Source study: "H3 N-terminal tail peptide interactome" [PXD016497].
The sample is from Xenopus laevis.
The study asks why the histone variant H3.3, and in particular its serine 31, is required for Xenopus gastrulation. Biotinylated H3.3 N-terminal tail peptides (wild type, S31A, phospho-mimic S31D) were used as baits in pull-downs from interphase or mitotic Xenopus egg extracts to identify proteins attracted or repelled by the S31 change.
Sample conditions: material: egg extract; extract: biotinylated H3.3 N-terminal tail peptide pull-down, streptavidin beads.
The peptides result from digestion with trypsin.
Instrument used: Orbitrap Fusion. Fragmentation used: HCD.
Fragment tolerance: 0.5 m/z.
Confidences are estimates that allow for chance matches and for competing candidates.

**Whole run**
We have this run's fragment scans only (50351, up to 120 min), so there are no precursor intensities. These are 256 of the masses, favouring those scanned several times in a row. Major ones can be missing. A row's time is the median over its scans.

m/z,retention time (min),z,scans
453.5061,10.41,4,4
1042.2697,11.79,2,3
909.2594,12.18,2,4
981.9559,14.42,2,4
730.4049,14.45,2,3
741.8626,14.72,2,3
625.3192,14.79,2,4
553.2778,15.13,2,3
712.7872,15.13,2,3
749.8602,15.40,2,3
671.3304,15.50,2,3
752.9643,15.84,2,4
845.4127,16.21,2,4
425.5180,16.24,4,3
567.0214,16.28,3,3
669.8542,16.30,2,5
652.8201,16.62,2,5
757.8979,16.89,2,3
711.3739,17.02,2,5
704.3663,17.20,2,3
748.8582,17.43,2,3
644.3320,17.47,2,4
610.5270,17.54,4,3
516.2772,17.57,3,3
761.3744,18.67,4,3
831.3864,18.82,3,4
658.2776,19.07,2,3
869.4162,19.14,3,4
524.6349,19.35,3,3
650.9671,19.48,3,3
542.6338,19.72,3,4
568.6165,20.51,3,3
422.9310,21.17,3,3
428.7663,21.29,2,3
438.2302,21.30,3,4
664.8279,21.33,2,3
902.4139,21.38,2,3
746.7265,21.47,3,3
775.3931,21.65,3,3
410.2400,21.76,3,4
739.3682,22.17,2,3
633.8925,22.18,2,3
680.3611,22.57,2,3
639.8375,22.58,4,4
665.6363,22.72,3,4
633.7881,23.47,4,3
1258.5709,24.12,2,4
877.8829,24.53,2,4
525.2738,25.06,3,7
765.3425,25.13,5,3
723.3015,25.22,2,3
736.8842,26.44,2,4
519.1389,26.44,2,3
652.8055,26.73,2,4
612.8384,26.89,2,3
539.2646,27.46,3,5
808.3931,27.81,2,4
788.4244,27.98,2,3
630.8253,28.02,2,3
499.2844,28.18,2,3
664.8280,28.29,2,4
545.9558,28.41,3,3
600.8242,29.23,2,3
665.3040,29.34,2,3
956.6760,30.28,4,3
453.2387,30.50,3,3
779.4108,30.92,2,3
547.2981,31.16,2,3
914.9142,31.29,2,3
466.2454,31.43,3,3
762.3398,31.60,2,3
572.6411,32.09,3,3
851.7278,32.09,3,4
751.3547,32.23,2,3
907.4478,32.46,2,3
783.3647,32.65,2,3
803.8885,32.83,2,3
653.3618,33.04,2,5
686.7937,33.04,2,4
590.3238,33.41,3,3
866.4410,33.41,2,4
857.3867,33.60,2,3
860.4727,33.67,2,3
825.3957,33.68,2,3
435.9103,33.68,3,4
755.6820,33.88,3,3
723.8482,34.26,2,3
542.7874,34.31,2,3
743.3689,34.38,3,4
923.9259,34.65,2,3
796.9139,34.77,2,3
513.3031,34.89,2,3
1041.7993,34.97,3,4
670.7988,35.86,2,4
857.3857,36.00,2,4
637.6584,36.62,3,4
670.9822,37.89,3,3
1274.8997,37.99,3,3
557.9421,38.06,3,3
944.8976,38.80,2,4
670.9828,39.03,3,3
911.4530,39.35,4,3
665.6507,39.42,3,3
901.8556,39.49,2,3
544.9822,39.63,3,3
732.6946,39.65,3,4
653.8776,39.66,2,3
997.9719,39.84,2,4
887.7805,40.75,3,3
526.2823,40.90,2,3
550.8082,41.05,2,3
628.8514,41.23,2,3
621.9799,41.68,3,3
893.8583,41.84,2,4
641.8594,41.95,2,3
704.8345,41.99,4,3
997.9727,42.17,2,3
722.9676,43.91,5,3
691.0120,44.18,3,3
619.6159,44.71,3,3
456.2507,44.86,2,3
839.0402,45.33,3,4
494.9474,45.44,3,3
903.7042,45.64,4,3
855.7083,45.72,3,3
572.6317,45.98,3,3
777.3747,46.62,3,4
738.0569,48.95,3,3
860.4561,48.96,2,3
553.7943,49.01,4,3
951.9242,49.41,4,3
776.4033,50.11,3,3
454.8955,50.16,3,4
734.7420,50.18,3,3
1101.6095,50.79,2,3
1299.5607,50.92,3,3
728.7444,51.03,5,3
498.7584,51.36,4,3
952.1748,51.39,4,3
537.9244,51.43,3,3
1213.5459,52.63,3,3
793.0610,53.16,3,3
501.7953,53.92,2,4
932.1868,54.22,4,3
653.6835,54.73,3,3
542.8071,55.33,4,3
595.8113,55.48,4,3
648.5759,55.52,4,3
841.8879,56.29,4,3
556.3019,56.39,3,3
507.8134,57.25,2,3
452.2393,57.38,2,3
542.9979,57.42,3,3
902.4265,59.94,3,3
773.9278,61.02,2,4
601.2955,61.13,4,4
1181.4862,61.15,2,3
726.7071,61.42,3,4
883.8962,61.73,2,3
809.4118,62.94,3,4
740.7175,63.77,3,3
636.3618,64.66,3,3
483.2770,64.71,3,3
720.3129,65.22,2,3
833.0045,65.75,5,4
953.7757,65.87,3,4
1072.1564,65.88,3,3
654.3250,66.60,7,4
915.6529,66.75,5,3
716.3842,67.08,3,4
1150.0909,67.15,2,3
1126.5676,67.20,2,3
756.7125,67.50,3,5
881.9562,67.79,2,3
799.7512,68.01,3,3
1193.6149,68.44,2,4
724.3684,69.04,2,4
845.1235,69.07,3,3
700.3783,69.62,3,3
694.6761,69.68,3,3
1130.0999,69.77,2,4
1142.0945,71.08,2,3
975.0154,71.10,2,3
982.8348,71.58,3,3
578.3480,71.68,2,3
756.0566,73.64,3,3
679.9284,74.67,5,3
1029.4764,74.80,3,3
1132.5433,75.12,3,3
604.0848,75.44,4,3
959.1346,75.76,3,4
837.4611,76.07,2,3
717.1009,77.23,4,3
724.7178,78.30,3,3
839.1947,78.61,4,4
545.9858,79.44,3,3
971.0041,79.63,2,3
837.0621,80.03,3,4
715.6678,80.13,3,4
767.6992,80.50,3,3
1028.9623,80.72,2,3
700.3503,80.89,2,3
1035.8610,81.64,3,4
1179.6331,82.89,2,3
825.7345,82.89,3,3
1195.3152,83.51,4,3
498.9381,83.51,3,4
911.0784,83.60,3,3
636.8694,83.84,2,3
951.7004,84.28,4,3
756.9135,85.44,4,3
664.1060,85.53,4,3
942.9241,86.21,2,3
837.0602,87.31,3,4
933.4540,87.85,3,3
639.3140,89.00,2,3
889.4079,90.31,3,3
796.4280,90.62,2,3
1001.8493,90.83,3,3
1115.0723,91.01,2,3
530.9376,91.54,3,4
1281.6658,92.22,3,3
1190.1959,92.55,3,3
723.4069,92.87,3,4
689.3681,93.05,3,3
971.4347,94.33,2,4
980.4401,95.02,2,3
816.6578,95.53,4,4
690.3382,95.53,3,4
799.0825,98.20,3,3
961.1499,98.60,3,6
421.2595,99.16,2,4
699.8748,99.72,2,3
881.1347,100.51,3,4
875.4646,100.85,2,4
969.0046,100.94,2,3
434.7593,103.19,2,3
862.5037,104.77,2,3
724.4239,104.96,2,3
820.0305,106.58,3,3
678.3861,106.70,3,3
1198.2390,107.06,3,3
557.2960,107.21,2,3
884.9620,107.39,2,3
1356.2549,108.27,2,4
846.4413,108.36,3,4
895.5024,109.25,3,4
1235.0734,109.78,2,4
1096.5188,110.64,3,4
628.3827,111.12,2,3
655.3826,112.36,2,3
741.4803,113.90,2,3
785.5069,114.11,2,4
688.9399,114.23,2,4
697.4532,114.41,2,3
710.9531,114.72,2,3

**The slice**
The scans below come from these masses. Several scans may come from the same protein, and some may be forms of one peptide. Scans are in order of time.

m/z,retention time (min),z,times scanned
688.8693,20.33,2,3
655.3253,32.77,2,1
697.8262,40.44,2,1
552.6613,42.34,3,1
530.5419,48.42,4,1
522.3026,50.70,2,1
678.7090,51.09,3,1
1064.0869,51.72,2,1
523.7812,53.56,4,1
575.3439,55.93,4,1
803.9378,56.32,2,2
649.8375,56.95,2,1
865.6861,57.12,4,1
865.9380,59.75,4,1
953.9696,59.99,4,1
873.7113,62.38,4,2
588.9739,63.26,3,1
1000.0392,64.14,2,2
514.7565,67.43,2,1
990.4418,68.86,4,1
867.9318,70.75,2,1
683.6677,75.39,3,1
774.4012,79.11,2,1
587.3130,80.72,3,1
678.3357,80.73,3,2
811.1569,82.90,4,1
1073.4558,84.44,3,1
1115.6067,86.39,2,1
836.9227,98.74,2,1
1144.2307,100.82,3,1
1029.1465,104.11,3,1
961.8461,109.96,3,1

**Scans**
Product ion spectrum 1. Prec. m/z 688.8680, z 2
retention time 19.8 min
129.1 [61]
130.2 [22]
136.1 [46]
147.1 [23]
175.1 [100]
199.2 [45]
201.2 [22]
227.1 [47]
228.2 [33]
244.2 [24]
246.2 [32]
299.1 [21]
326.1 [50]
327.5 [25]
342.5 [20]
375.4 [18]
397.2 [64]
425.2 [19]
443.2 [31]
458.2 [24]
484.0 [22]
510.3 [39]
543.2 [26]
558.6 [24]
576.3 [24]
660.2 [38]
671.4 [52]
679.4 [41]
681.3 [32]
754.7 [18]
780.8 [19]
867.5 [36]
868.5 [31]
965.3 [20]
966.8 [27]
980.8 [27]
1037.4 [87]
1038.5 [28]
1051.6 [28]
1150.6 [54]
Hits: no peptide assigned

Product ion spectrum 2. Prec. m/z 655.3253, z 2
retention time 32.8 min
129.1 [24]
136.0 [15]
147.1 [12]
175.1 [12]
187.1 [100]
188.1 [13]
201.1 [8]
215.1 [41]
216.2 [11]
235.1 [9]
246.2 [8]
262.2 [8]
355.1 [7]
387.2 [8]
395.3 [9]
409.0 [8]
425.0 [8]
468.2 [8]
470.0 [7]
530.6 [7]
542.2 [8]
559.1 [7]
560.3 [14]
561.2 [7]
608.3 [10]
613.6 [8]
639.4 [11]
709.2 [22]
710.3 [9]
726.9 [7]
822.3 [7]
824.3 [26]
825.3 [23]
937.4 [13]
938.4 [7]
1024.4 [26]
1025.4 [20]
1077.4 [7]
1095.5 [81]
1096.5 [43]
Hits:
1. TIASLDTSQMSR (99%)
From: a variant or close relative of Alkylglycerone-phosphate synthase (agps.S, A0A8J1LZF1)
Explained peaks: 187.1 = a2; 1095.5 = y10; 1096.5 = y10 M+1; 215.1 = b2; 1024.4 = y9; 824.3 = y7; 709.2 = y6; 1025.4 = y9 M+1; 937.4 = y8; 175.1 = y1; 608.3 = y5; 710.3 = y6 M+1; 262.2 = y2; 468.2 = b5-H2O; 1077.4 = y10-H2O; 938.4 = y8 M+1

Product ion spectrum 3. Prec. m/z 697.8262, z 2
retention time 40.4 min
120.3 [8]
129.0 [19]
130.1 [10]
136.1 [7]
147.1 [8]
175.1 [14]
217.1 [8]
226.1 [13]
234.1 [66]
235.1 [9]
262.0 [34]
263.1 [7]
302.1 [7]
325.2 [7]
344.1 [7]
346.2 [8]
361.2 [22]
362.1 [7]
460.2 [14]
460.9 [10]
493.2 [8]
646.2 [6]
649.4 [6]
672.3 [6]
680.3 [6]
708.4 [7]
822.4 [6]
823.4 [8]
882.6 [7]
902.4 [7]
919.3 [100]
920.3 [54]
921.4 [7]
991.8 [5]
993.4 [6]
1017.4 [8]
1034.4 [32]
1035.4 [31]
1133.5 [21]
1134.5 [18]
Hits:
1. NFVDPNNTFGNR (99%)
From: Alkylglycerone-phosphate synthase (agps.S, A0A8J1LZF1)
Explained peaks: 919.3 = y8; 234.1 = a2; 920.3 = y8 M+1; 262.0 = b2; 1034.4 = y9; 361.2 = b3; 1133.5 = y10; 1134.5 = y10 M+1; 175.1 = y1; 460.2 = y8^2; 346.2 = y3; 1017.4 = y9-NH3; 493.2 = y4; 362.1 = b3 M+1; 708.4 = y6; 344.1 = b3-NH3; 822.4 = y7

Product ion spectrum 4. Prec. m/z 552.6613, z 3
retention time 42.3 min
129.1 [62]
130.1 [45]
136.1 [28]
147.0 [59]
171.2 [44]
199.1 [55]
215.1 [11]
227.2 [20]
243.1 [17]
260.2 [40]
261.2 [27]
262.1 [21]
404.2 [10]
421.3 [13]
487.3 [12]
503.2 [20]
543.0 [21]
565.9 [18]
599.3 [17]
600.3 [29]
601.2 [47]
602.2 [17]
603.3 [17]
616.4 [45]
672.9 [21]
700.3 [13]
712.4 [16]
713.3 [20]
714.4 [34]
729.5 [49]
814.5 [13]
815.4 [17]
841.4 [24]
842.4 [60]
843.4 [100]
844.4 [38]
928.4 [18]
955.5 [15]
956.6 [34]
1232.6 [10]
Hits:
1. VVLITSGGTKVPLESR (90%)
2. VEERNTITLLVAGLK (5%)
From: Phosphopantothenate--cysteine ligase (XELAEV_18035701mg, A0A974CGH5)
Explained peaks under the best match: 199.1 = b2; 729.5 = y14^2; 601.2 = y5; 616.4 = y12^2; 171.2 = a2; 956.6 = b10; 672.9 = y13^2; 565.9 = y11^2; 602.2 = y5 M+1; 700.3 = y6

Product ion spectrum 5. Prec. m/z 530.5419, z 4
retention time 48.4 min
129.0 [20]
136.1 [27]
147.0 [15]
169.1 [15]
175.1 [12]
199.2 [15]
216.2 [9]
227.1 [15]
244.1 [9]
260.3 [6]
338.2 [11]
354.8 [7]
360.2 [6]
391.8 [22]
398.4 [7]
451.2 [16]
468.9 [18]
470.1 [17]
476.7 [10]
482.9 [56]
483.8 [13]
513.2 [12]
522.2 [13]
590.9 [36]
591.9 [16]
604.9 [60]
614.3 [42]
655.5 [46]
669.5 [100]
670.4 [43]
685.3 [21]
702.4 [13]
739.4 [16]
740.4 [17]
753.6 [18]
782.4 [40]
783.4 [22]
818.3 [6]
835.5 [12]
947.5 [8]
Hits:
1. VVRDIRPGAPFEPAYIYR (99%)
From: Ubiquitin carboxyl-terminal hydrolase 10-A (usp10-a, Q2NL57)
Explained peaks: 669.5 = b12^2; 604.9 = b11^2; 482.9 = b9^2; 614.3 = y4; 782.4 = y6; 136.1 = imm(Y); 783.4 = y6 M+1; 391.8 = y6^2; 685.3 = y5; 753.6 = b14^2; 470.1 = b4; 739.4 = b6; 451.2 = y3; 199.2 = b2; 522.2 = b10-H2O^2; 175.1 = y1; 513.2 = y13^3; 338.2 = y2; 947.5 = b9-NH3; 354.8 = b10^3

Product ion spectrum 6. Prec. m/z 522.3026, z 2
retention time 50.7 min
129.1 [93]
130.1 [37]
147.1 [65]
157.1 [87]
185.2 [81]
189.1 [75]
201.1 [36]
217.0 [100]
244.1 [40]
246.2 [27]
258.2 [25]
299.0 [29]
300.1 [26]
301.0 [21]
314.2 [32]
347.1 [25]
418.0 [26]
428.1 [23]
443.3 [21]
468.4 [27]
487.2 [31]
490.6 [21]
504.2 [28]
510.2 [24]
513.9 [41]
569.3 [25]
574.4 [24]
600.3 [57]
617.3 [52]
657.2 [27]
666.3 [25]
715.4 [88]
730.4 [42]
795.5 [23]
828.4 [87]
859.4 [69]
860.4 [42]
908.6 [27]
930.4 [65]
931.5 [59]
Hits:
1. IAELLEEVK (99%)
From: Ubiquitin carboxyl-terminal hydrolase 10-A (usp10-a, Q2NL57)
Explained peaks: 129.1 = y1-H2O; 157.1 = a2; 185.2 = b2; 859.4 = y7; 147.1 = y1; 930.4 = y8; 617.3 = y5; 860.4 = y7 M+1; 730.4 = y6; 314.2 = b3; 504.2 = y4; 246.2 = y2

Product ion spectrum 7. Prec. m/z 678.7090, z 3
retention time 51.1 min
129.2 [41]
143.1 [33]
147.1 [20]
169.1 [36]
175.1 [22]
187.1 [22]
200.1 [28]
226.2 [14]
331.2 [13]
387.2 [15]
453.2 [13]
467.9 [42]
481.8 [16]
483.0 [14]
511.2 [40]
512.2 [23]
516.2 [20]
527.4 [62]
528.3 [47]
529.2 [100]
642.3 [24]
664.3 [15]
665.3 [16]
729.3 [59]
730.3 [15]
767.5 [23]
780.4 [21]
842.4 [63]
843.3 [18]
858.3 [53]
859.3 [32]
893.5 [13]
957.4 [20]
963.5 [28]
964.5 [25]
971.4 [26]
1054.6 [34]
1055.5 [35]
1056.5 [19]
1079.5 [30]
Hits:
1. QVEIKEGPVPVSEDPVAIK (90%)
From: Ubiquitin carboxyl-terminal hydrolase 10-A (usp10-a, Q2NL57)
Explained peaks: 527.4 = y5; 858.3 = y8; 129.2 = y1-H2O; 1054.6 = y10; 859.3 = y8 M+1; 200.1 = a2; 642.3 = y6; 767.5 = b7-NH3; 147.1 = y1; 957.4 = y9; 481.8 = b9-H2O^2; 331.2 = y3; 453.2 = b4-NH3

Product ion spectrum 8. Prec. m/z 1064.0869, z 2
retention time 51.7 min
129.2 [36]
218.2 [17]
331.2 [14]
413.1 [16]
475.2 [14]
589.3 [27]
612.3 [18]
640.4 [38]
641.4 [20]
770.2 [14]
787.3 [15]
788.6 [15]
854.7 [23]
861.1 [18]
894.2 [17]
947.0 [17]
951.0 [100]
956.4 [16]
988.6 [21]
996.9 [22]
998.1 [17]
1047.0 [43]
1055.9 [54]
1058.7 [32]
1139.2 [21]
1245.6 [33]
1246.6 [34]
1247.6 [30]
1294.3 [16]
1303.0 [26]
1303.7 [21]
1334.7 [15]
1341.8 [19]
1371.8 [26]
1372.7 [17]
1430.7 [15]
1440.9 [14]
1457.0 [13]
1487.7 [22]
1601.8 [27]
Hits:
1. KVIGELGGKDLDDVVNSGLAK (99%)
From: Large ribosomal subunit protein P2 (rplp2l.S, A4FVF5)
Explained peaks: 951.0 = y19^2; 1055.9 = parent-NH3^2; 640.4 = b6; 129.2 = y1-H2O; 1245.6 = y12; 589.3 = y6; 854.7 = a9; 1487.7 = y15; 641.4 = b6 M+1; 612.3 = a6; 218.2 = y2; 894.2 = y18^2; 1430.7 = y14; 787.3 = y8; 331.2 = y3; 475.2 = y5

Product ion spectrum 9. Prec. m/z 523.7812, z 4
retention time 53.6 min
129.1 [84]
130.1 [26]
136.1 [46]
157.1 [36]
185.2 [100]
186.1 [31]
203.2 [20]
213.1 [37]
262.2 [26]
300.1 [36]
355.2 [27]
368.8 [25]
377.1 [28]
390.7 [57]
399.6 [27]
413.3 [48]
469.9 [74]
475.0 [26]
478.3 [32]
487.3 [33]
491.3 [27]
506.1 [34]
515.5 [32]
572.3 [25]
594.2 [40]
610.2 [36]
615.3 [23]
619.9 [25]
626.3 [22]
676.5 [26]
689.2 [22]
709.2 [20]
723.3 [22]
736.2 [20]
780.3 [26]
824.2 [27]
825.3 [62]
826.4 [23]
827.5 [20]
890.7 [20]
Hits:
1. QSPSDLLLGKDIPLHESSR (99%)
From: Zinc finger protein 638 isoform X1 (znf638.S, A0A8J1M0N6)
Explained peaks: 469.9 = y8^2; 825.3 = y7; 413.3 = y7^2; 594.2 = y16^3; 515.5 = b5; 478.3 = y4; 676.5 = y12^2; 262.2 = y2; 619.9 = y11^2; 826.4 = y7 M+1; 615.3 = y5; 890.7 = y16^2

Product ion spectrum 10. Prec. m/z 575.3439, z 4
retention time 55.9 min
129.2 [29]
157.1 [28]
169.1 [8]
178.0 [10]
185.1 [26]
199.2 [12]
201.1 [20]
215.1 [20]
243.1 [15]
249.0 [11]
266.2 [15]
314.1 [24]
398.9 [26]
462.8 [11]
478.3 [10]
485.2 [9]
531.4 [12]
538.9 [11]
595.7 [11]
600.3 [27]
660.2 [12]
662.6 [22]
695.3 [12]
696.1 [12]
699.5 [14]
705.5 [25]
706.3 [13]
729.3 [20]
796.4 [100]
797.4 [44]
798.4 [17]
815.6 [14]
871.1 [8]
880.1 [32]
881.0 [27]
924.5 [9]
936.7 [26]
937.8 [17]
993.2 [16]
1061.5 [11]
Hits:
1. IAELLEEVKLVHKPVSLQPR (99%)
From: Ubiquitin carboxyl-terminal hydrolase 10-A (usp10-a, Q2NL57)
Explained peaks: 796.4 = y7; 797.4 = y7 M+1; 880.1 = y15^2; 157.1 = a2 or y1-H2O; 600.3 = y5; 936.7 = y16^2; 185.1 = b2; 398.9 = y7^2; 705.5 = y18^3; 314.1 = b3; 662.6 = y17^3; 729.3 = y19^3; 993.2 = y17^2; 815.6 = y14^2; 531.4 = y9^2; 1061.5 = y9; 462.8 = y8^2; 924.5 = y8; 871.1 = y15-H2O^2

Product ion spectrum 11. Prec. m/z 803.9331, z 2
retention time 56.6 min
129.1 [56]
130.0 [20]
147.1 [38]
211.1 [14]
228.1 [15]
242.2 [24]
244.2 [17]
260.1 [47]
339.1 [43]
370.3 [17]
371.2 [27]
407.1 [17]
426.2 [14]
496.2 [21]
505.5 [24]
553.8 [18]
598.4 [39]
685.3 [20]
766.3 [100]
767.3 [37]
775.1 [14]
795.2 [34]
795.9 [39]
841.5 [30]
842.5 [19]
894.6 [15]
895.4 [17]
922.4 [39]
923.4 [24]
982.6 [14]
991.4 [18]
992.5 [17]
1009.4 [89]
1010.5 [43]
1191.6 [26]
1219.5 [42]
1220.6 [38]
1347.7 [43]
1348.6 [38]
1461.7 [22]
Hits:
1. RSYPFDGVSPLQLK (99%)
From: Uncharacterized protein LOC100049128 isoform X1 (siva1.S, A0A8J1LMK9)
Explained peaks: 766.3 = b6; 1009.4 = b9; 129.1 = a1; 260.1 = y2; 1347.7 = b12; 1010.5 = b9 M+1; 1219.5 = b11; 598.4 = y5; 795.9 = parent-NH3^2; 922.4 = b8; 147.1 = y1; 1348.6 = b12 M+1; 1220.6 = b11 M+1; 767.3 = b6 M+1; 795.2 = parent-H2O^2; 841.5 = y8; 371.2 = y3-NH3; 1191.6 = a11; 242.2 = y2-H2O; 923.4 = b8 M+1; 505.5 = b9^2; 685.3 = y6; 842.5 = y8 M+1; 553.8 = b10^2; 991.4 = b9-H2O; 370.3 = y3-H2O; 407.1 = b3; 244.2 = b2

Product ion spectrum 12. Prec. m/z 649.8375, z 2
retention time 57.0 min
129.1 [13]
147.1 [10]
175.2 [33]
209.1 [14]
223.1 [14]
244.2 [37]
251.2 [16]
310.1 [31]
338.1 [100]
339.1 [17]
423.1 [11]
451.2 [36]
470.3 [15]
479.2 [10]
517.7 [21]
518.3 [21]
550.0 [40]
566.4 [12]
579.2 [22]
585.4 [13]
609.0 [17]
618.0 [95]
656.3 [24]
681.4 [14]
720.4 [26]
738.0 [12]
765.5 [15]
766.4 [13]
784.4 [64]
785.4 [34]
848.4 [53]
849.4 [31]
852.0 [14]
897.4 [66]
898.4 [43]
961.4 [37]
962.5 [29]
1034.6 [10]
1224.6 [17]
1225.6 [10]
Hits:
1. (ac)-SAHLQWM(ox)VIR (98%)
From: Large ribosomal subunit protein eL28 (rpl28.S, Q66KV6)
Explained peaks: 338.1 = b3; 848.4 = y6; 550.0 = y8^2; 961.4 = y7; 451.2 = b4; 175.2 = y1; 310.1 = a3; 849.4 = y6 M+1; 962.5 = y7 M+1; 720.4 = y5; 579.2 = b5; 765.5 = b6; 585.4 = y9^2; 423.1 = a4

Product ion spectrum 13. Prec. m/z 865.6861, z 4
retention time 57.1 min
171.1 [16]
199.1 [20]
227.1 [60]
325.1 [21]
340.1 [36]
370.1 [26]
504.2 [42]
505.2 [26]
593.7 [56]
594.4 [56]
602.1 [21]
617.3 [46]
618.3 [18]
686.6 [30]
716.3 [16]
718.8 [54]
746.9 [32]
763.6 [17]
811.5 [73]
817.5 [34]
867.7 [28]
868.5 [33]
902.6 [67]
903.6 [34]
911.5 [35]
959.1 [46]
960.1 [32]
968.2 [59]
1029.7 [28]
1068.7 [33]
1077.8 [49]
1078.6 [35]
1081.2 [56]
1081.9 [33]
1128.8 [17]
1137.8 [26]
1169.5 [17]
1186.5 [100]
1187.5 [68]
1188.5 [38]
Hits:
1. AVLGNKEHQSENGQEISLPELPSGQTVIGQDGK (90%)
From: Uncharacterized protein LOC100049128 isoform X1 (siva1.S, A0A8J1LMK9)
Explained peaks: 1186.5 = y12; 811.5 = b15^2; 1187.5 = y12 M+1; 968.2 = b18^2; 1081.2 = b20^2; 617.3 = y6; 504.2 = y5; 911.5 = b17^2; 817.5 = y8; 746.9 = b14^2; 867.7 = b16^2; 1137.8 = b21^2; 602.1 = b17-H2O^3; 618.3 = y6 M+1; 1169.5 = y12-NH3; 763.6 = y15^2; 1128.8 = b21-H2O^2; 716.3 = y7; 171.1 = b2

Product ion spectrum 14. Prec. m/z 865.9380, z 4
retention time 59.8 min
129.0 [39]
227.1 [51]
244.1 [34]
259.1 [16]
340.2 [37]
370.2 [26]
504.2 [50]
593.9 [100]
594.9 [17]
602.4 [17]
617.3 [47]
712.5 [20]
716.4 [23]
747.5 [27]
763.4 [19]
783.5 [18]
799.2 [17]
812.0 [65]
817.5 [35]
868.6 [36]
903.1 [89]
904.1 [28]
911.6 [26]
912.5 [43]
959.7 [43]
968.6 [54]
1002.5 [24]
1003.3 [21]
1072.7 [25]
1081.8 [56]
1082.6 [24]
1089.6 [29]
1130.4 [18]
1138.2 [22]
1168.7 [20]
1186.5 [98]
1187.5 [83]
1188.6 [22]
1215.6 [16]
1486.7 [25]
Relative to scan 13, the neutral mass is about 1.01 Da heavier. The peaks in common include that scan's b18^2, b21^2, y5, y6, y7, y8, y12 and y15^2.
Hits:
1. AVLGNKEHQSEN(deam)GQEISLPELPSGQTVIGQDGK (70%)
2. AVLGNKEHQSENGQ(deam)EISLPELPSGQTVIGQDGK (5%)
3. AVLGNKEHQ(deam)SENGQEISLPELPSGQTVIGQDGK (5%)
4. something else (20%)
From: Uncharacterized protein LOC100049128 isoform X1 (siva1.S, A0A8J1LMK9)
Explained peaks under the best match: 593.9 = y12^2; 1186.5 = y12; 903.1 = b17-H2O^2; 1187.5 = y12 M+1; 812.0 = b15^2; 1081.8 = b20^2; 968.6 = b18^2; 504.2 = y5; 617.3 = y6; 129.0 = y1-H2O; 868.6 = b16^2; 817.5 = y8; 1089.6 = y11; 747.5 = b14^2; 1072.7 = b20-H2O^2; 1002.5 = y10; 716.4 = y7; 1138.2 = b21^2; 712.5 = b7; 763.4 = y15^2

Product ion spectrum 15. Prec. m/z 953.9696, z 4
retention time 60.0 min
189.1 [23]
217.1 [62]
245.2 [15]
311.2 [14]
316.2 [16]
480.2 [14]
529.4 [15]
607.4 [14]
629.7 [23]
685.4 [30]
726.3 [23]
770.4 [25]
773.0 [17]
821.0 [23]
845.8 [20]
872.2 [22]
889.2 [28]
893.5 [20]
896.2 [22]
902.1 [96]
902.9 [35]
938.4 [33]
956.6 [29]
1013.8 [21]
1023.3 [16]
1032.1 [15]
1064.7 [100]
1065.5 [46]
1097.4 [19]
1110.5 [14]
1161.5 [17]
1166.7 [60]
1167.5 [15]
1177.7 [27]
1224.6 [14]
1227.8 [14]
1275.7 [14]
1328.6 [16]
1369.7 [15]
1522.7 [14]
Hits:
1. SEVPNVEHPPALTANQPEVPAIGHSDTQVASYTEAR selected as M+1 (55%)
2. something else (45%)
From: Zinc finger protein 638 isoform X1 (znf638.S, A0A8J1M0N6), if the peptide is right
Explained peaks: 1064.7 = y20^2; 902.1 = y17^2; 217.1 = b2; 1166.7 = y33^3; 189.1 = a2; 726.3 = y6; 896.2 = y8; 316.2 = b3; 1328.6 = y25^2

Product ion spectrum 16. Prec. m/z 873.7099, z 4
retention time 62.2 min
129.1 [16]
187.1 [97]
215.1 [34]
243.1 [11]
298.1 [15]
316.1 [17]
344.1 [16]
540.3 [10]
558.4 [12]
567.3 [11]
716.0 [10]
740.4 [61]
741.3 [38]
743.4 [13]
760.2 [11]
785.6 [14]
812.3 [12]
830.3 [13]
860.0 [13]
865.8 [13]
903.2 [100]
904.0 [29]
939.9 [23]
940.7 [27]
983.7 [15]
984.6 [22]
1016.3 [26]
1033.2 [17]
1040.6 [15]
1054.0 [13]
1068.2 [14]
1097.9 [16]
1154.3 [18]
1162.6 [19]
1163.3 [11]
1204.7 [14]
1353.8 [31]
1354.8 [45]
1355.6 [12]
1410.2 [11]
Hits: unassigned

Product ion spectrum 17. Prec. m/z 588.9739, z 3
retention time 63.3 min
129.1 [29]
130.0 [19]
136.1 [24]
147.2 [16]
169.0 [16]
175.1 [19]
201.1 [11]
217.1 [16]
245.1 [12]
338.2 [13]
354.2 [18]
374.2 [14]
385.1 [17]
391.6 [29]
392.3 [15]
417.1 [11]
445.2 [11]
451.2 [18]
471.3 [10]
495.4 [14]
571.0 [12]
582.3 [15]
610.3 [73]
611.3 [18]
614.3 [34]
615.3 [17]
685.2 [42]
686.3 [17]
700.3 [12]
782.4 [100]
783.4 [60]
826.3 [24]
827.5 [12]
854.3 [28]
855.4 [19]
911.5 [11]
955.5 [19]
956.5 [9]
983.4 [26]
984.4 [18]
Against scan 5, this peptide measures about 354.24 Da lighter. The peaks in common include scan 5's y1, y2, y3, y4, y5 and y6. Shifted by that mass: scan 5's b6 to 385.1 (b3 here).
Hits:
1. DIRPGAPFEPAYIYR (99%)
From: Ubiquitin carboxyl-terminal hydrolase 10-A (usp10-a, Q2NL57)
Explained peaks: 782.4 = y6; 610.3 = b6; 783.4 = y6 M+1; 685.2 = y5; 614.3 = y4; 854.3 = b8; 983.4 = b9; 136.1 = imm(Y); 175.1 = y1; 855.4 = b8 M+1; 984.4 = b9 M+1; 354.2 = b7^2; 611.3 = b6 M+1; 451.2 = y3; 615.3 = y4 M+1; 686.3 = y5 M+1; 385.1 = b3; 582.3 = a6; 338.2 = y2; 201.1 = a2; 911.5 = y7

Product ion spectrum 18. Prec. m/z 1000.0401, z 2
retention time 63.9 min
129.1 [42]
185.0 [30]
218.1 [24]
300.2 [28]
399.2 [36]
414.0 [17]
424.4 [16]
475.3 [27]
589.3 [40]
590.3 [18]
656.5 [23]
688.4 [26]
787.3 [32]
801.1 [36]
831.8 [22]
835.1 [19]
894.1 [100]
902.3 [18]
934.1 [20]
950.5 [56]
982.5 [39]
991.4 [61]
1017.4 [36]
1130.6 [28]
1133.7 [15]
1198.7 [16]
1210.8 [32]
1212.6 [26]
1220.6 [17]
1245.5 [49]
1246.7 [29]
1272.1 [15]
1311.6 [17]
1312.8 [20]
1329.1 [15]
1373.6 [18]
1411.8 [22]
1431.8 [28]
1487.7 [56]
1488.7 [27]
Against scan 8, this peptide measures about 128.09 Da lighter. Recurring here: scan 8's y2, y5, y6, y8, y12, y15, y18^2 and y19^2.
Hits:
1. VIGELGGKDLDDVVNSGLAK (99%)
From: Large ribosomal subunit protein P2 (rplp2l.S, A4FVF5)
Explained peaks: 894.1 = y18^2; 991.4 = parent-H2O^2; 950.5 = y19^2; 1487.7 = y15; 1245.5 = y12; 129.1 = y1-H2O; 589.3 = y6; 982.5 = b10; 399.2 = b4; 1017.4 = y10; 801.1 = y16^2; 787.3 = y8; 185.0 = a2; 1246.7 = y12 M+1; 1130.6 = y11; 475.3 = y5; 1488.7 = y15 M+1; 1212.6 = b12; 688.4 = y7; 218.1 = y2; 656.5 = b13^2; 835.1 = b17^2; 902.3 = y9; 1373.6 = y13; 590.3 = y6 M+1; 1311.6 = b13

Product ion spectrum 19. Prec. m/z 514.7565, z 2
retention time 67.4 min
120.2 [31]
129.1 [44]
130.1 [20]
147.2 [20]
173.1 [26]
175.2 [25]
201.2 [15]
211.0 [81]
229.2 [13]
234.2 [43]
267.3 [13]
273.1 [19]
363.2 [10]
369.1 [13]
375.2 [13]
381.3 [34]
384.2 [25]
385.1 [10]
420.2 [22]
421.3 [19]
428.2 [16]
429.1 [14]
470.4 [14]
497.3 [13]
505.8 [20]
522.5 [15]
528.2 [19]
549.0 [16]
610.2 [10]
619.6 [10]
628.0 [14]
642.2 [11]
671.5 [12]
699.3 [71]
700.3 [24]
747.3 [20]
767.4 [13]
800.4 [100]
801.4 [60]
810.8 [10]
Hits:
1. (ac)-SVTGNFFSK (99%)
From: SKA complex subunit 3 (ska3, B1H1S4)
Explained peaks: 800.4 = y7; 211.0 = b2-H2O; 699.3 = y6; 801.4 = y7 M+1; 129.1 = y1-H2O; 234.2 = y2; 381.3 = y3; 120.2 = imm(F); 700.3 = y6 M+1; 147.2 = y1; 505.8 = parent-H2O^2; 528.2 = y4; 201.2 = a2; 767.4 = a7; 229.2 = b2; 369.1 = b4-H2O; 642.2 = y5; 363.2 = y3-H2O

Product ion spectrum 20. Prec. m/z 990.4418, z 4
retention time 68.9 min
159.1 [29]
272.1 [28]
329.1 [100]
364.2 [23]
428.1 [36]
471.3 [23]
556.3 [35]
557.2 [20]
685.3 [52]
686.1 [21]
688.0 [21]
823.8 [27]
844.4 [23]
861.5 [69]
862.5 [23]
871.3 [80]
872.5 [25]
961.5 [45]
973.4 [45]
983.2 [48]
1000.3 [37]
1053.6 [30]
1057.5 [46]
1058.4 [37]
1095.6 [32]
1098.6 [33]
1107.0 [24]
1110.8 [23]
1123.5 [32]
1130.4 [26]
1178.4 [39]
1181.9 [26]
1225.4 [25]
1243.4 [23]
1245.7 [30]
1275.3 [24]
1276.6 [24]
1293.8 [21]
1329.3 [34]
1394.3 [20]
Hits:
1. IHINNGPDPVFATEEVNKEEQEGS(ph)DEEWEQVGPR (75%)
2. IHINNGPDPVFAT(ph)EEVNKEEQEGSDEEWEQVGPR (10%)
3. something else (15%)
From: Ubiquitin carboxyl-terminal hydrolase 10-A (usp10-a, Q2NL57)
Explained peaks under the best match: 329.1 = y3; 871.3 = y7; 861.5 = b8; 685.3 = y6; 1057.5 = b10; 1000.3 = y8; 1058.4 = b10 M+1; 428.1 = y4; 556.3 = y5; 1329.3 = y23-H3PO4^2; 159.1 = imm(W); 272.1 = y2; 1181.9 = b21^2; 872.5 = y7 M+1; 364.2 = b3; 862.5 = b8 M+1; 686.1 = y6 M+1; 1293.8 = y22-H3PO4^2

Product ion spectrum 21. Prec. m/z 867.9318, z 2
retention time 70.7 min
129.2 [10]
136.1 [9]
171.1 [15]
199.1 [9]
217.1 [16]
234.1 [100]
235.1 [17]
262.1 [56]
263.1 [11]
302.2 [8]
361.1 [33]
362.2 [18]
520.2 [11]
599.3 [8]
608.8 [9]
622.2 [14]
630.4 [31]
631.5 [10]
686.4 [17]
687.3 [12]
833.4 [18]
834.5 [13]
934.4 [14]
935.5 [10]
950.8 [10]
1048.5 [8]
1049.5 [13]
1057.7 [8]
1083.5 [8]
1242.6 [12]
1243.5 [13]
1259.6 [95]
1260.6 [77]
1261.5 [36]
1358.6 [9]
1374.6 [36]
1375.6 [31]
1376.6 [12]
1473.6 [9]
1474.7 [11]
Relative to scan 3, this peptide measures about 340.21 Da heavier. Recurring here: scan 3's b2 and b3. Moved by the same mass, divided by the ion's charge: that scan's y3 to 686.4 (y6 here), y4 to 833.4 (y7 here), y6 to 1048.5 (y9 here), y8 to 1259.6 (y11 here), y8^2 to 630.4 (y11^2 here).
Hits:
1. NFVDPNNTFGNRNLL (99%)
From: Alkylglycerone-phosphate synthase (agps.S, A0A8J1LZF1)
Explained peaks: 234.1 = a2; 1259.6 = y11; 1260.6 = y11 M+1; 262.1 = b2; 1374.6 = y12; 361.1 = b3; 630.4 = y11^2; 1375.6 = y12 M+1; 833.4 = y7; 686.4 = y6; 934.4 = y8; 1049.5 = b9; 687.3 = b6; 1242.6 = y11-NH3; 935.5 = y8 M+1; 1473.6 = y13 or b13-NH3; 1358.6 = b12-H2O; 1048.5 = y9

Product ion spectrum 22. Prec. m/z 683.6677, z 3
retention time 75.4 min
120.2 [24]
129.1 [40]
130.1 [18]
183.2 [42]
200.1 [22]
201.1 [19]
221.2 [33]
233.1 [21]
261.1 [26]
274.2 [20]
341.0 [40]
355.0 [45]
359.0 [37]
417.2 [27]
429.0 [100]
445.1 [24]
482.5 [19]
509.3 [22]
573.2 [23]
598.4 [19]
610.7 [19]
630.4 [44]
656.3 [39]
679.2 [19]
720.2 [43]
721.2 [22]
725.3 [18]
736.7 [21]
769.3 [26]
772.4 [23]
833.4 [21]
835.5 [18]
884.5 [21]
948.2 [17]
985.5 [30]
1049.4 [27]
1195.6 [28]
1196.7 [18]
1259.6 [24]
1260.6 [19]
Hits:
1. QADFVQTPITDIFGGHM(ox)R (90%)
From: Ubiquitin carboxyl-terminal hydrolase 10-A (usp10-a, Q2NL57) (or a close relative)
Explained peaks: 630.4 = y11^2; 720.2 = y6; 656.3 = b12-H2O^2; 1049.4 = y9; 417.2 = y7^2; 120.2 = imm(F); 1259.6 = y11; 445.1 = b4-NH3; 772.4 = b7-H2O; 573.2 = y5; 721.2 = y6 M+1; 200.1 = b2; 833.4 = y7; 1260.6 = y11 M+1; 948.2 = y8

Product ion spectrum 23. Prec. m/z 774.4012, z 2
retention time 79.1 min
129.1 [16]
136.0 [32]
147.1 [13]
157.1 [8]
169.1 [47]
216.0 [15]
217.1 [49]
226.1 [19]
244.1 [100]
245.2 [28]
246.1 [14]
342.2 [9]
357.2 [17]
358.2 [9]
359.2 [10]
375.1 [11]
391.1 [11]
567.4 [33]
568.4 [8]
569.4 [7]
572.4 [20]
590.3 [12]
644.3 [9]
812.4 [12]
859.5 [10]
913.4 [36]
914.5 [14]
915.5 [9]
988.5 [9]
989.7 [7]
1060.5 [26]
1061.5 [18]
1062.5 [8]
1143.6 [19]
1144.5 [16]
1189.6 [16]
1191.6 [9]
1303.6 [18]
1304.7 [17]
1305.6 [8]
Hits:
1. LMNEFTNMPILPK (99%)
From: Ubiquitin carboxyl-terminal hydrolase 10-A (usp10-a, Q2NL57) (or a close relative)
Explained peaks: 244.1 = y2; 217.1 = a2; 913.4 = y8; 567.4 = y5; 1060.5 = y9; 226.1 = y2-H2O; 1061.5 = y9 M+1; 1303.6 = y11; 357.2 = y3; 1189.6 = y10; 129.1 = y1-H2O; 914.5 = y8 M+1; 147.1 = y1; 812.4 = y7; 359.2 = b3; 1191.6 = b10; 342.2 = b3-NH3; 568.4 = y5 M+1

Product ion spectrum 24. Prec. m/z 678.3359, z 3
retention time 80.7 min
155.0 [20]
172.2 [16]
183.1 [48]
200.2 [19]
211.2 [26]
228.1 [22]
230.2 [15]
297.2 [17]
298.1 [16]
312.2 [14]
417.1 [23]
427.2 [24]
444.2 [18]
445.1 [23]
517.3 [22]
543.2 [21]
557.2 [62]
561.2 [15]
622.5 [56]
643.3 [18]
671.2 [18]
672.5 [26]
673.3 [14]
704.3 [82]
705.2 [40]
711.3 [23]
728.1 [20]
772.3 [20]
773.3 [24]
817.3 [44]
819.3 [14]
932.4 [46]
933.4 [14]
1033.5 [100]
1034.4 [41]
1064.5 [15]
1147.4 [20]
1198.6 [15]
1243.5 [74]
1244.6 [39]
Relative to scan 22, this peptide measures about 16.00 Da lighter. The peaks in common include scan 22's b2. Shifted by that mass: that scan's y5 to 557.2, y6 to 704.3, y7 to 817.3, y8 to 932.4, y9 to 1033.5.
Hits:
1. QADFVQTPITDIFGGHMR (99%)
From: Ubiquitin carboxyl-terminal hydrolase 10-A (usp10-a, Q2NL57) (or a close relative)
Explained peaks: 1033.5 = y9; 704.3 = y6; 1243.5 = y11; 557.2 = y5; 622.5 = y11^2; 932.4 = y8; 817.3 = y7; 1034.4 = y9 M+1; 705.2 = y6 M+1; 1244.6 = y11 M+1; 773.3 = b7-NH3; 445.1 = b4-NH3; 517.3 = y9^2; 543.2 = b5-H2O; 772.3 = b7-H2O; 200.2 = b2; 671.2 = b6-H2O; 444.2 = b4-H2O or b8^2; 1198.6 = b11-H2O; 561.2 = b5; 933.4 = y8 M+1

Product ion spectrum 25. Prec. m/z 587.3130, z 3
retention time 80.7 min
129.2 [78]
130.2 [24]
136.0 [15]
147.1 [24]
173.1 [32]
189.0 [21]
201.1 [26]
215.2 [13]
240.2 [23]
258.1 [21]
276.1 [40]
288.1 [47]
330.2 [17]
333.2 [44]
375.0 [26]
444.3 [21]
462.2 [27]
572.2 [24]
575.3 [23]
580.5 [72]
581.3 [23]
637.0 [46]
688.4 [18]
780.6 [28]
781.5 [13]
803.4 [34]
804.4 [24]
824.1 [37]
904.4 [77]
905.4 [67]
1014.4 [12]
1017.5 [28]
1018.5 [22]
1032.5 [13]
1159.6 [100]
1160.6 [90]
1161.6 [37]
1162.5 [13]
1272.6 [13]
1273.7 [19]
Hits:
1. LSGMVLPALREWMEK (98%)
From: Alkylglycerone-phosphate synthase (agps.S, A0A8J1LZF1)
Explained peaks: 1159.6 = y9; 1160.6 = y9 M+1; 129.2 = y1-H2O; 580.5 = y9^2; 637.0 = y10^2; 276.1 = y2; 824.1 = y14^2; 173.1 = a2; 780.6 = y13^2; 201.1 = b2; 147.1 = y1; 575.3 = y4-H2O or b11-H2O^2; 240.2 = b3-H2O; 258.1 = b3; 1272.6 = y10

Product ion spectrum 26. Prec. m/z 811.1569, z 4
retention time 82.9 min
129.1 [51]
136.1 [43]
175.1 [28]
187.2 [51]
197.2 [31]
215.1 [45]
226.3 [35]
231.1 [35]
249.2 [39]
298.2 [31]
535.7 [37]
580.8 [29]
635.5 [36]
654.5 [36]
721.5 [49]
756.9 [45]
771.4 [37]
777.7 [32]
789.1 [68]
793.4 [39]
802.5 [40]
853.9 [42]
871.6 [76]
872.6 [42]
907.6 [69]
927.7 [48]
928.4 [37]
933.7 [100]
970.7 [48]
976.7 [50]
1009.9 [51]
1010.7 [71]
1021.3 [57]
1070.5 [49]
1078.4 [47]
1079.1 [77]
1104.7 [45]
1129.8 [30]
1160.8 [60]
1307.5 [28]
Hits:
1. LTTEGQATLERLENMLGNSIGNQHTMAGVR (90%)
From: Methylosome subunit pICln (clns1a.L, Q6NRW7)
Explained peaks: 871.6 = y24^3; 1021.3 = y19^2 or b19-H2O^2; 187.2 = a2; 1009.9 = y28^3; 1070.5 = y10; 215.1 = b2; 802.5 = b8; 771.4 = y7; 777.7 = y15^2; 298.2 = b3-H2O; 175.1 = y1

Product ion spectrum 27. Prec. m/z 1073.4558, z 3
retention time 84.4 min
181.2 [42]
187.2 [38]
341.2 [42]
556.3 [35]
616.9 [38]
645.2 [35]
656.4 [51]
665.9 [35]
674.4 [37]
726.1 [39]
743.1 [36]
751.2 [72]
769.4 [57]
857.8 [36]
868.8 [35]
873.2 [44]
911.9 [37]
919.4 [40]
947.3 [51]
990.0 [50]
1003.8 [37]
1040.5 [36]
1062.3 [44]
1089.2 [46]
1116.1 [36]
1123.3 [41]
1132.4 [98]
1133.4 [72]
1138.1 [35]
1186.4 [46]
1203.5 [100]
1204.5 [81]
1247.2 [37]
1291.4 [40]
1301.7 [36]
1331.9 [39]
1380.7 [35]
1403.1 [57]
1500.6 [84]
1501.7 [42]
Hits:
1. TEGSGLEPEDGMDVETAPTVAGQFEDADVDH (60%)
2. something else (40%)
From: Methylosome subunit pICln (clns1a.L, Q6NRW7), if the peptide is right
Explained peaks: 1203.5 = y11 or b12; 1132.4 = y10; 1500.6 = y14; 1133.4 = y10 M+1; 947.3 = y8; 1501.7 = y14 M+1; 1331.9 = b26^2; 674.4 = b7; 556.3 = y5

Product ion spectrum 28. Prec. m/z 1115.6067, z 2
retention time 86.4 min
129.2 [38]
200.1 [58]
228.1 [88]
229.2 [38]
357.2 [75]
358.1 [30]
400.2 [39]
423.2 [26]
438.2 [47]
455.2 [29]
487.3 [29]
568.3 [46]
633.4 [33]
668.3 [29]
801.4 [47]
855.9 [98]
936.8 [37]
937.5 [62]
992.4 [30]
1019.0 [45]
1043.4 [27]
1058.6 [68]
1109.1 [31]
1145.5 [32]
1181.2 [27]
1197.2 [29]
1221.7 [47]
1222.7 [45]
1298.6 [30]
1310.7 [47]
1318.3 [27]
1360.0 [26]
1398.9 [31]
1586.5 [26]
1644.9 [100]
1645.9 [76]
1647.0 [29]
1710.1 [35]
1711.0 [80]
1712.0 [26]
Hits:
1. NIEYPVDLEISKDLLSPGVK selected as M+1 (90%)
2. SNLGTIPVQVYGAEPAPIYIK (5%)
From: Ubiquitin carboxyl-terminal hydrolase 10-A (usp10-a, Q2NL57)
Explained peaks under the best match: 855.9 = y16^2; 228.1 = b2; 357.2 = b3; 1058.6 = y19^2; 200.1 = a2; 400.2 = y4; 129.2 = y1-H2O; 1710.1 = y16; 1398.9 = y13; 992.4 = b18^2 or y18-H2O^2; 487.3 = y5

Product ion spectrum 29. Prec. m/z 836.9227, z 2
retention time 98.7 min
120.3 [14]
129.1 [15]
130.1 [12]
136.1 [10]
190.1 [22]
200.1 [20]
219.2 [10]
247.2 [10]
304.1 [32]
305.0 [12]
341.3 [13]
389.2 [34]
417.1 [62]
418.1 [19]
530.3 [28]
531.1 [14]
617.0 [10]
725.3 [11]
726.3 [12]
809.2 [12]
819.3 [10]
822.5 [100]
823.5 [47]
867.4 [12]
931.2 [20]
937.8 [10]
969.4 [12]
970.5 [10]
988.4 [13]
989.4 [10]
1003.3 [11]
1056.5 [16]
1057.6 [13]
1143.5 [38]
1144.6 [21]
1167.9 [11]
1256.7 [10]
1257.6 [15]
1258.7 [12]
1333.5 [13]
Hits:
1. (ac)-M(ox)NLLSSFPPPAEGVR (99%)
From: Methylosome subunit pICln (clns1a.L, Q6NRW7)
Explained peaks: 822.5 = y8; 417.1 = b3; 823.5 = y8 M+1; 1143.5 = y11; 389.2 = a3; 304.1 = b2; 530.3 = b4; 190.1 = b1; 1144.6 = y11 M+1; 418.1 = b3 M+1; 1056.5 = y10; 1057.6 = y10 M+1; 969.4 = y9; 725.3 = y7; 1256.7 = y12

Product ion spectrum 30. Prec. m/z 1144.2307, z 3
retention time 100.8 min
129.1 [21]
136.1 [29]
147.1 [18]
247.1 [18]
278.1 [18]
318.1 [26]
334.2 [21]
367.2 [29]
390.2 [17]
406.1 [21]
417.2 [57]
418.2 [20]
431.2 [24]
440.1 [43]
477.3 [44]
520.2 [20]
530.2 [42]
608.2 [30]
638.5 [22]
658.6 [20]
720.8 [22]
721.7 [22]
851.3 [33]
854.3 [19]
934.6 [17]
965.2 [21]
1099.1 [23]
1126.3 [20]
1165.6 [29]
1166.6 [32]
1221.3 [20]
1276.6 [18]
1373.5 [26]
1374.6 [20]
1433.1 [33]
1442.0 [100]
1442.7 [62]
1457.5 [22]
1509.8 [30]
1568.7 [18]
Hits:
1. VAYTIPITKPTSGFTVEDSEQSLDELMAQMK selected as M+1 (90%)
From: Ubiquitin-like modifier-activating enzyme 5 (uba5, Q3KQ23)
Explained peaks: 1442.0 = y26^2; 417.2 = b4-H2O; 477.3 = y4; 530.2 = b5-H2O; 1509.8 = y13; 608.2 = y5; 136.1 = imm(Y); 1165.6 = y10; 334.2 = b3; 406.1 = y3; 129.1 = y1-H2O; 418.2 = b4-H2O M+1; 278.1 = y2; 1276.6 = y11-NH3; 147.1 = y1

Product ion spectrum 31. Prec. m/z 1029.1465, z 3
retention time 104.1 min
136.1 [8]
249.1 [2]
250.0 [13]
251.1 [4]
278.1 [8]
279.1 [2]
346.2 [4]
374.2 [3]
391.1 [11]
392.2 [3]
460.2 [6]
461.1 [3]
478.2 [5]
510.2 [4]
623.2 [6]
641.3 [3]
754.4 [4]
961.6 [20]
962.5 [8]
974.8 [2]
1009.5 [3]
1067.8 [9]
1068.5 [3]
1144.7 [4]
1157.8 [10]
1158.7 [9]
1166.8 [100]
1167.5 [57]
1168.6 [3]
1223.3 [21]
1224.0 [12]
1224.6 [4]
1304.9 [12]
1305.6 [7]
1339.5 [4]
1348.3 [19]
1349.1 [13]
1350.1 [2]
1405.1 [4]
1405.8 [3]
Hits:
1. NYLSYLPTPDYSAFETEIMRNEFER (90%)
From: Pre-mRNA-splicing factor SPF27 (bcas2.L, Q5HZR0)
Explained peaks: 1166.8 = y19^2; 1223.3 = y20^2 or y9; 961.6 = y15^2; 1348.3 = y22^2; 250.0 = a2; 1304.9 = y21^2; 391.1 = b3; 1157.8 = y19-H2O^2 or y19-NH3^2; 1067.8 = y17^2; 278.1 = b2; 136.1 = imm(Y); 460.2 = b4-H2O; 623.2 = b5-H2O; 478.2 = b4; 1405.1 = y23^2; 754.4 = b6; 392.2 = b3 M+1; 374.2 = b3-NH3; 641.3 = b5

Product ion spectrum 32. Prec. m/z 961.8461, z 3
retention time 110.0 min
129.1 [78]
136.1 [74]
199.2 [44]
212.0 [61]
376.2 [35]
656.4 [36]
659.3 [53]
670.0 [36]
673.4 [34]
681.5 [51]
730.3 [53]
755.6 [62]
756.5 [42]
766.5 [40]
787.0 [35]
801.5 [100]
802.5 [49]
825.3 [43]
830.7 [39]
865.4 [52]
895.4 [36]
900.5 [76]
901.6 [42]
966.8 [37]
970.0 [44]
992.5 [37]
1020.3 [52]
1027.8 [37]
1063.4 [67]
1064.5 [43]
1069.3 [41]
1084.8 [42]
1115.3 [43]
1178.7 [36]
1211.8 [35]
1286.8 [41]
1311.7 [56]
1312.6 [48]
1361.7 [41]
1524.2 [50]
Hits:
1. LIGFGPAVLDNVDPNPSNYVAAGIIQTK (90%)
From: a variant or close relative of AP-2 complex subunit alpha (ap2a1.L, A0A1L8FNQ2)
Explained peaks: 801.5 = y8; 129.1 = y1-H2O; 900.5 = y9; 136.1 = imm(Y); 1063.4 = y10; 755.6 = b8; 1311.7 = b13; 659.3 = y6; 730.3 = y7; 681.5 = y13^2; 802.5 = y8 M+1; 1312.6 = b13 M+1; 199.2 = a2; 1064.5 = y10 M+1; 901.6 = y9 M+1; 1361.7 = y13; 992.5 = b19^2; 656.4 = b7; 1178.7 = b12-H2O; 376.2 = y3; 787.0 = y15^2

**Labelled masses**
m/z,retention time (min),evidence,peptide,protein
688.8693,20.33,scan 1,unknown,-
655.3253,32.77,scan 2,TIASLDTSQMSR,a variant or close relative of agps.S
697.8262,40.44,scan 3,NFVDPNNTFGNR,agps.S
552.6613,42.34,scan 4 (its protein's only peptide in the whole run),VVLITSGGTKVPLESR,Phosphopantothenate--cysteine ligase (A0A974CGH5) (rests on one peptide)
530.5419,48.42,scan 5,VVRDIRPGAPFEPAYIYR,usp10-a
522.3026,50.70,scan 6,IAELLEEVK,usp10-a
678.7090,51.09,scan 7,QVEIKEGPVPVSEDPVAIK,usp10-a
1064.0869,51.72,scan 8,KVIGELGGKDLDDVVNSGLAK,rplp2l.S
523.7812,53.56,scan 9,QSPSDLLLGKDIPLHESSR,znf638.S
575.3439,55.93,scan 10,IAELLEEVKLVHKPVSLQPR,usp10-a
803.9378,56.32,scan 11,RSYPFDGVSPLQLK,siva1.S
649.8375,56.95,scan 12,(ac)-SAHLQWM(ox)VIR,rpl28.S
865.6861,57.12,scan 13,AVLGNKEHQSENGQEISLPELPSGQTVIGQDGK,siva1.S
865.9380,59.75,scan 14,AVLGNKEHQSEN(deam)GQEISLPELPSGQTVIGQDGK (site uncertain),siva1.S
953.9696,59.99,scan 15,SEVPNVEHPPALTANQPEVPAIGHSDTQVASYTEAR selected as M+1 (uncertain),"znf638.S, if the peptide is right"
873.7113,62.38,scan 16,unknown,-
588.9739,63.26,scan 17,DIRPGAPFEPAYIYR,usp10-a
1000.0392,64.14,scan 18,VIGELGGKDLDDVVNSGLAK,rplp2l.S
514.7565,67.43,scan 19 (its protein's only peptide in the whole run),(ac)-SVTGNFFSK,ska3 (rests on one peptide)
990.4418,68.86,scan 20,IHINNGPDPVFATEEVNKEEQEGS(ph)DEEWEQVGPR (site uncertain),usp10-a
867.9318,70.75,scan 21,NFVDPNNTFGNRNLL,agps.S
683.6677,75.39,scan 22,QADFVQTPITDIFGGHM(ox)R,usp10-a (or a close relative)
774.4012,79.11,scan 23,LMNEFTNMPILPK,usp10-a (or a close relative)
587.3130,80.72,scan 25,LSGMVLPALREWMEK,agps.S
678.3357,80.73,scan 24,QADFVQTPITDIFGGHMR,usp10-a (or a close relative)
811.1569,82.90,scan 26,LTTEGQATLERLENMLGNSIGNQHTMAGVR,clns1a.L
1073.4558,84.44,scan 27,TEGSGLEPEDGMDVETAPTVAGQFEDADVDH (uncertain),"clns1a.L, if the peptide is right"
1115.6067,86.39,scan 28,NIEYPVDLEISKDLLSPGVK selected as M+1,usp10-a
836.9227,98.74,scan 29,(ac)-M(ox)NLLSSFPPPAEGVR,clns1a.L
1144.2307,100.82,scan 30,VAYTIPITKPTSGFTVEDSEQSLDELMAQMK selected as M+1,uba5
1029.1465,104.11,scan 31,NYLSYLPTPDYSAFETEIMRNEFER,bcas2.L
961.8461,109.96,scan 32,LIGFGPAVLDNVDPNPSNYVAAGIIQTK,a variant or close relative of ap2a1.L

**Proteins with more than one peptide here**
- Scans 2, 3, 21 and 25: 4 peptides of Alkylglycerone-phosphate synthase (agps.S, A0A8J1LZF1) or of its close relatives.
- Scans 5, 6, 7, 10, 17, 20, 22, 23, 24 and 28: 9 peptides of Ubiquitin carboxyl-terminal hydrolase 10-A (usp10-a, Q2NL57). These scans cover residues 370-408, 461-473, 482-499, 546-579, 587-604 and 696-715 of its 791 residues. 2 of the peptides could also come from a close relative.
- Scans 8 and 18: 2 peptides of Large ribosomal subunit protein P2 (rplp2l.S, A4FVF5). These scans cover residues 41-61 of its 111 residues.
- Scans 11, 13 and 14: 2 peptides of Uncharacterized protein LOC100049128 isoform X1 (siva1.S, A0A8J1LMK9). These scans cover residues 4-17 and 52-84 of its 196 residues.
- Scans 26 and 29: 2 peptides of Methylosome subunit pICln (clns1a.L, Q6NRW7). These scans cover residues 1-15 and 180-209 of its 240 residues. Scan 27 may belong here too.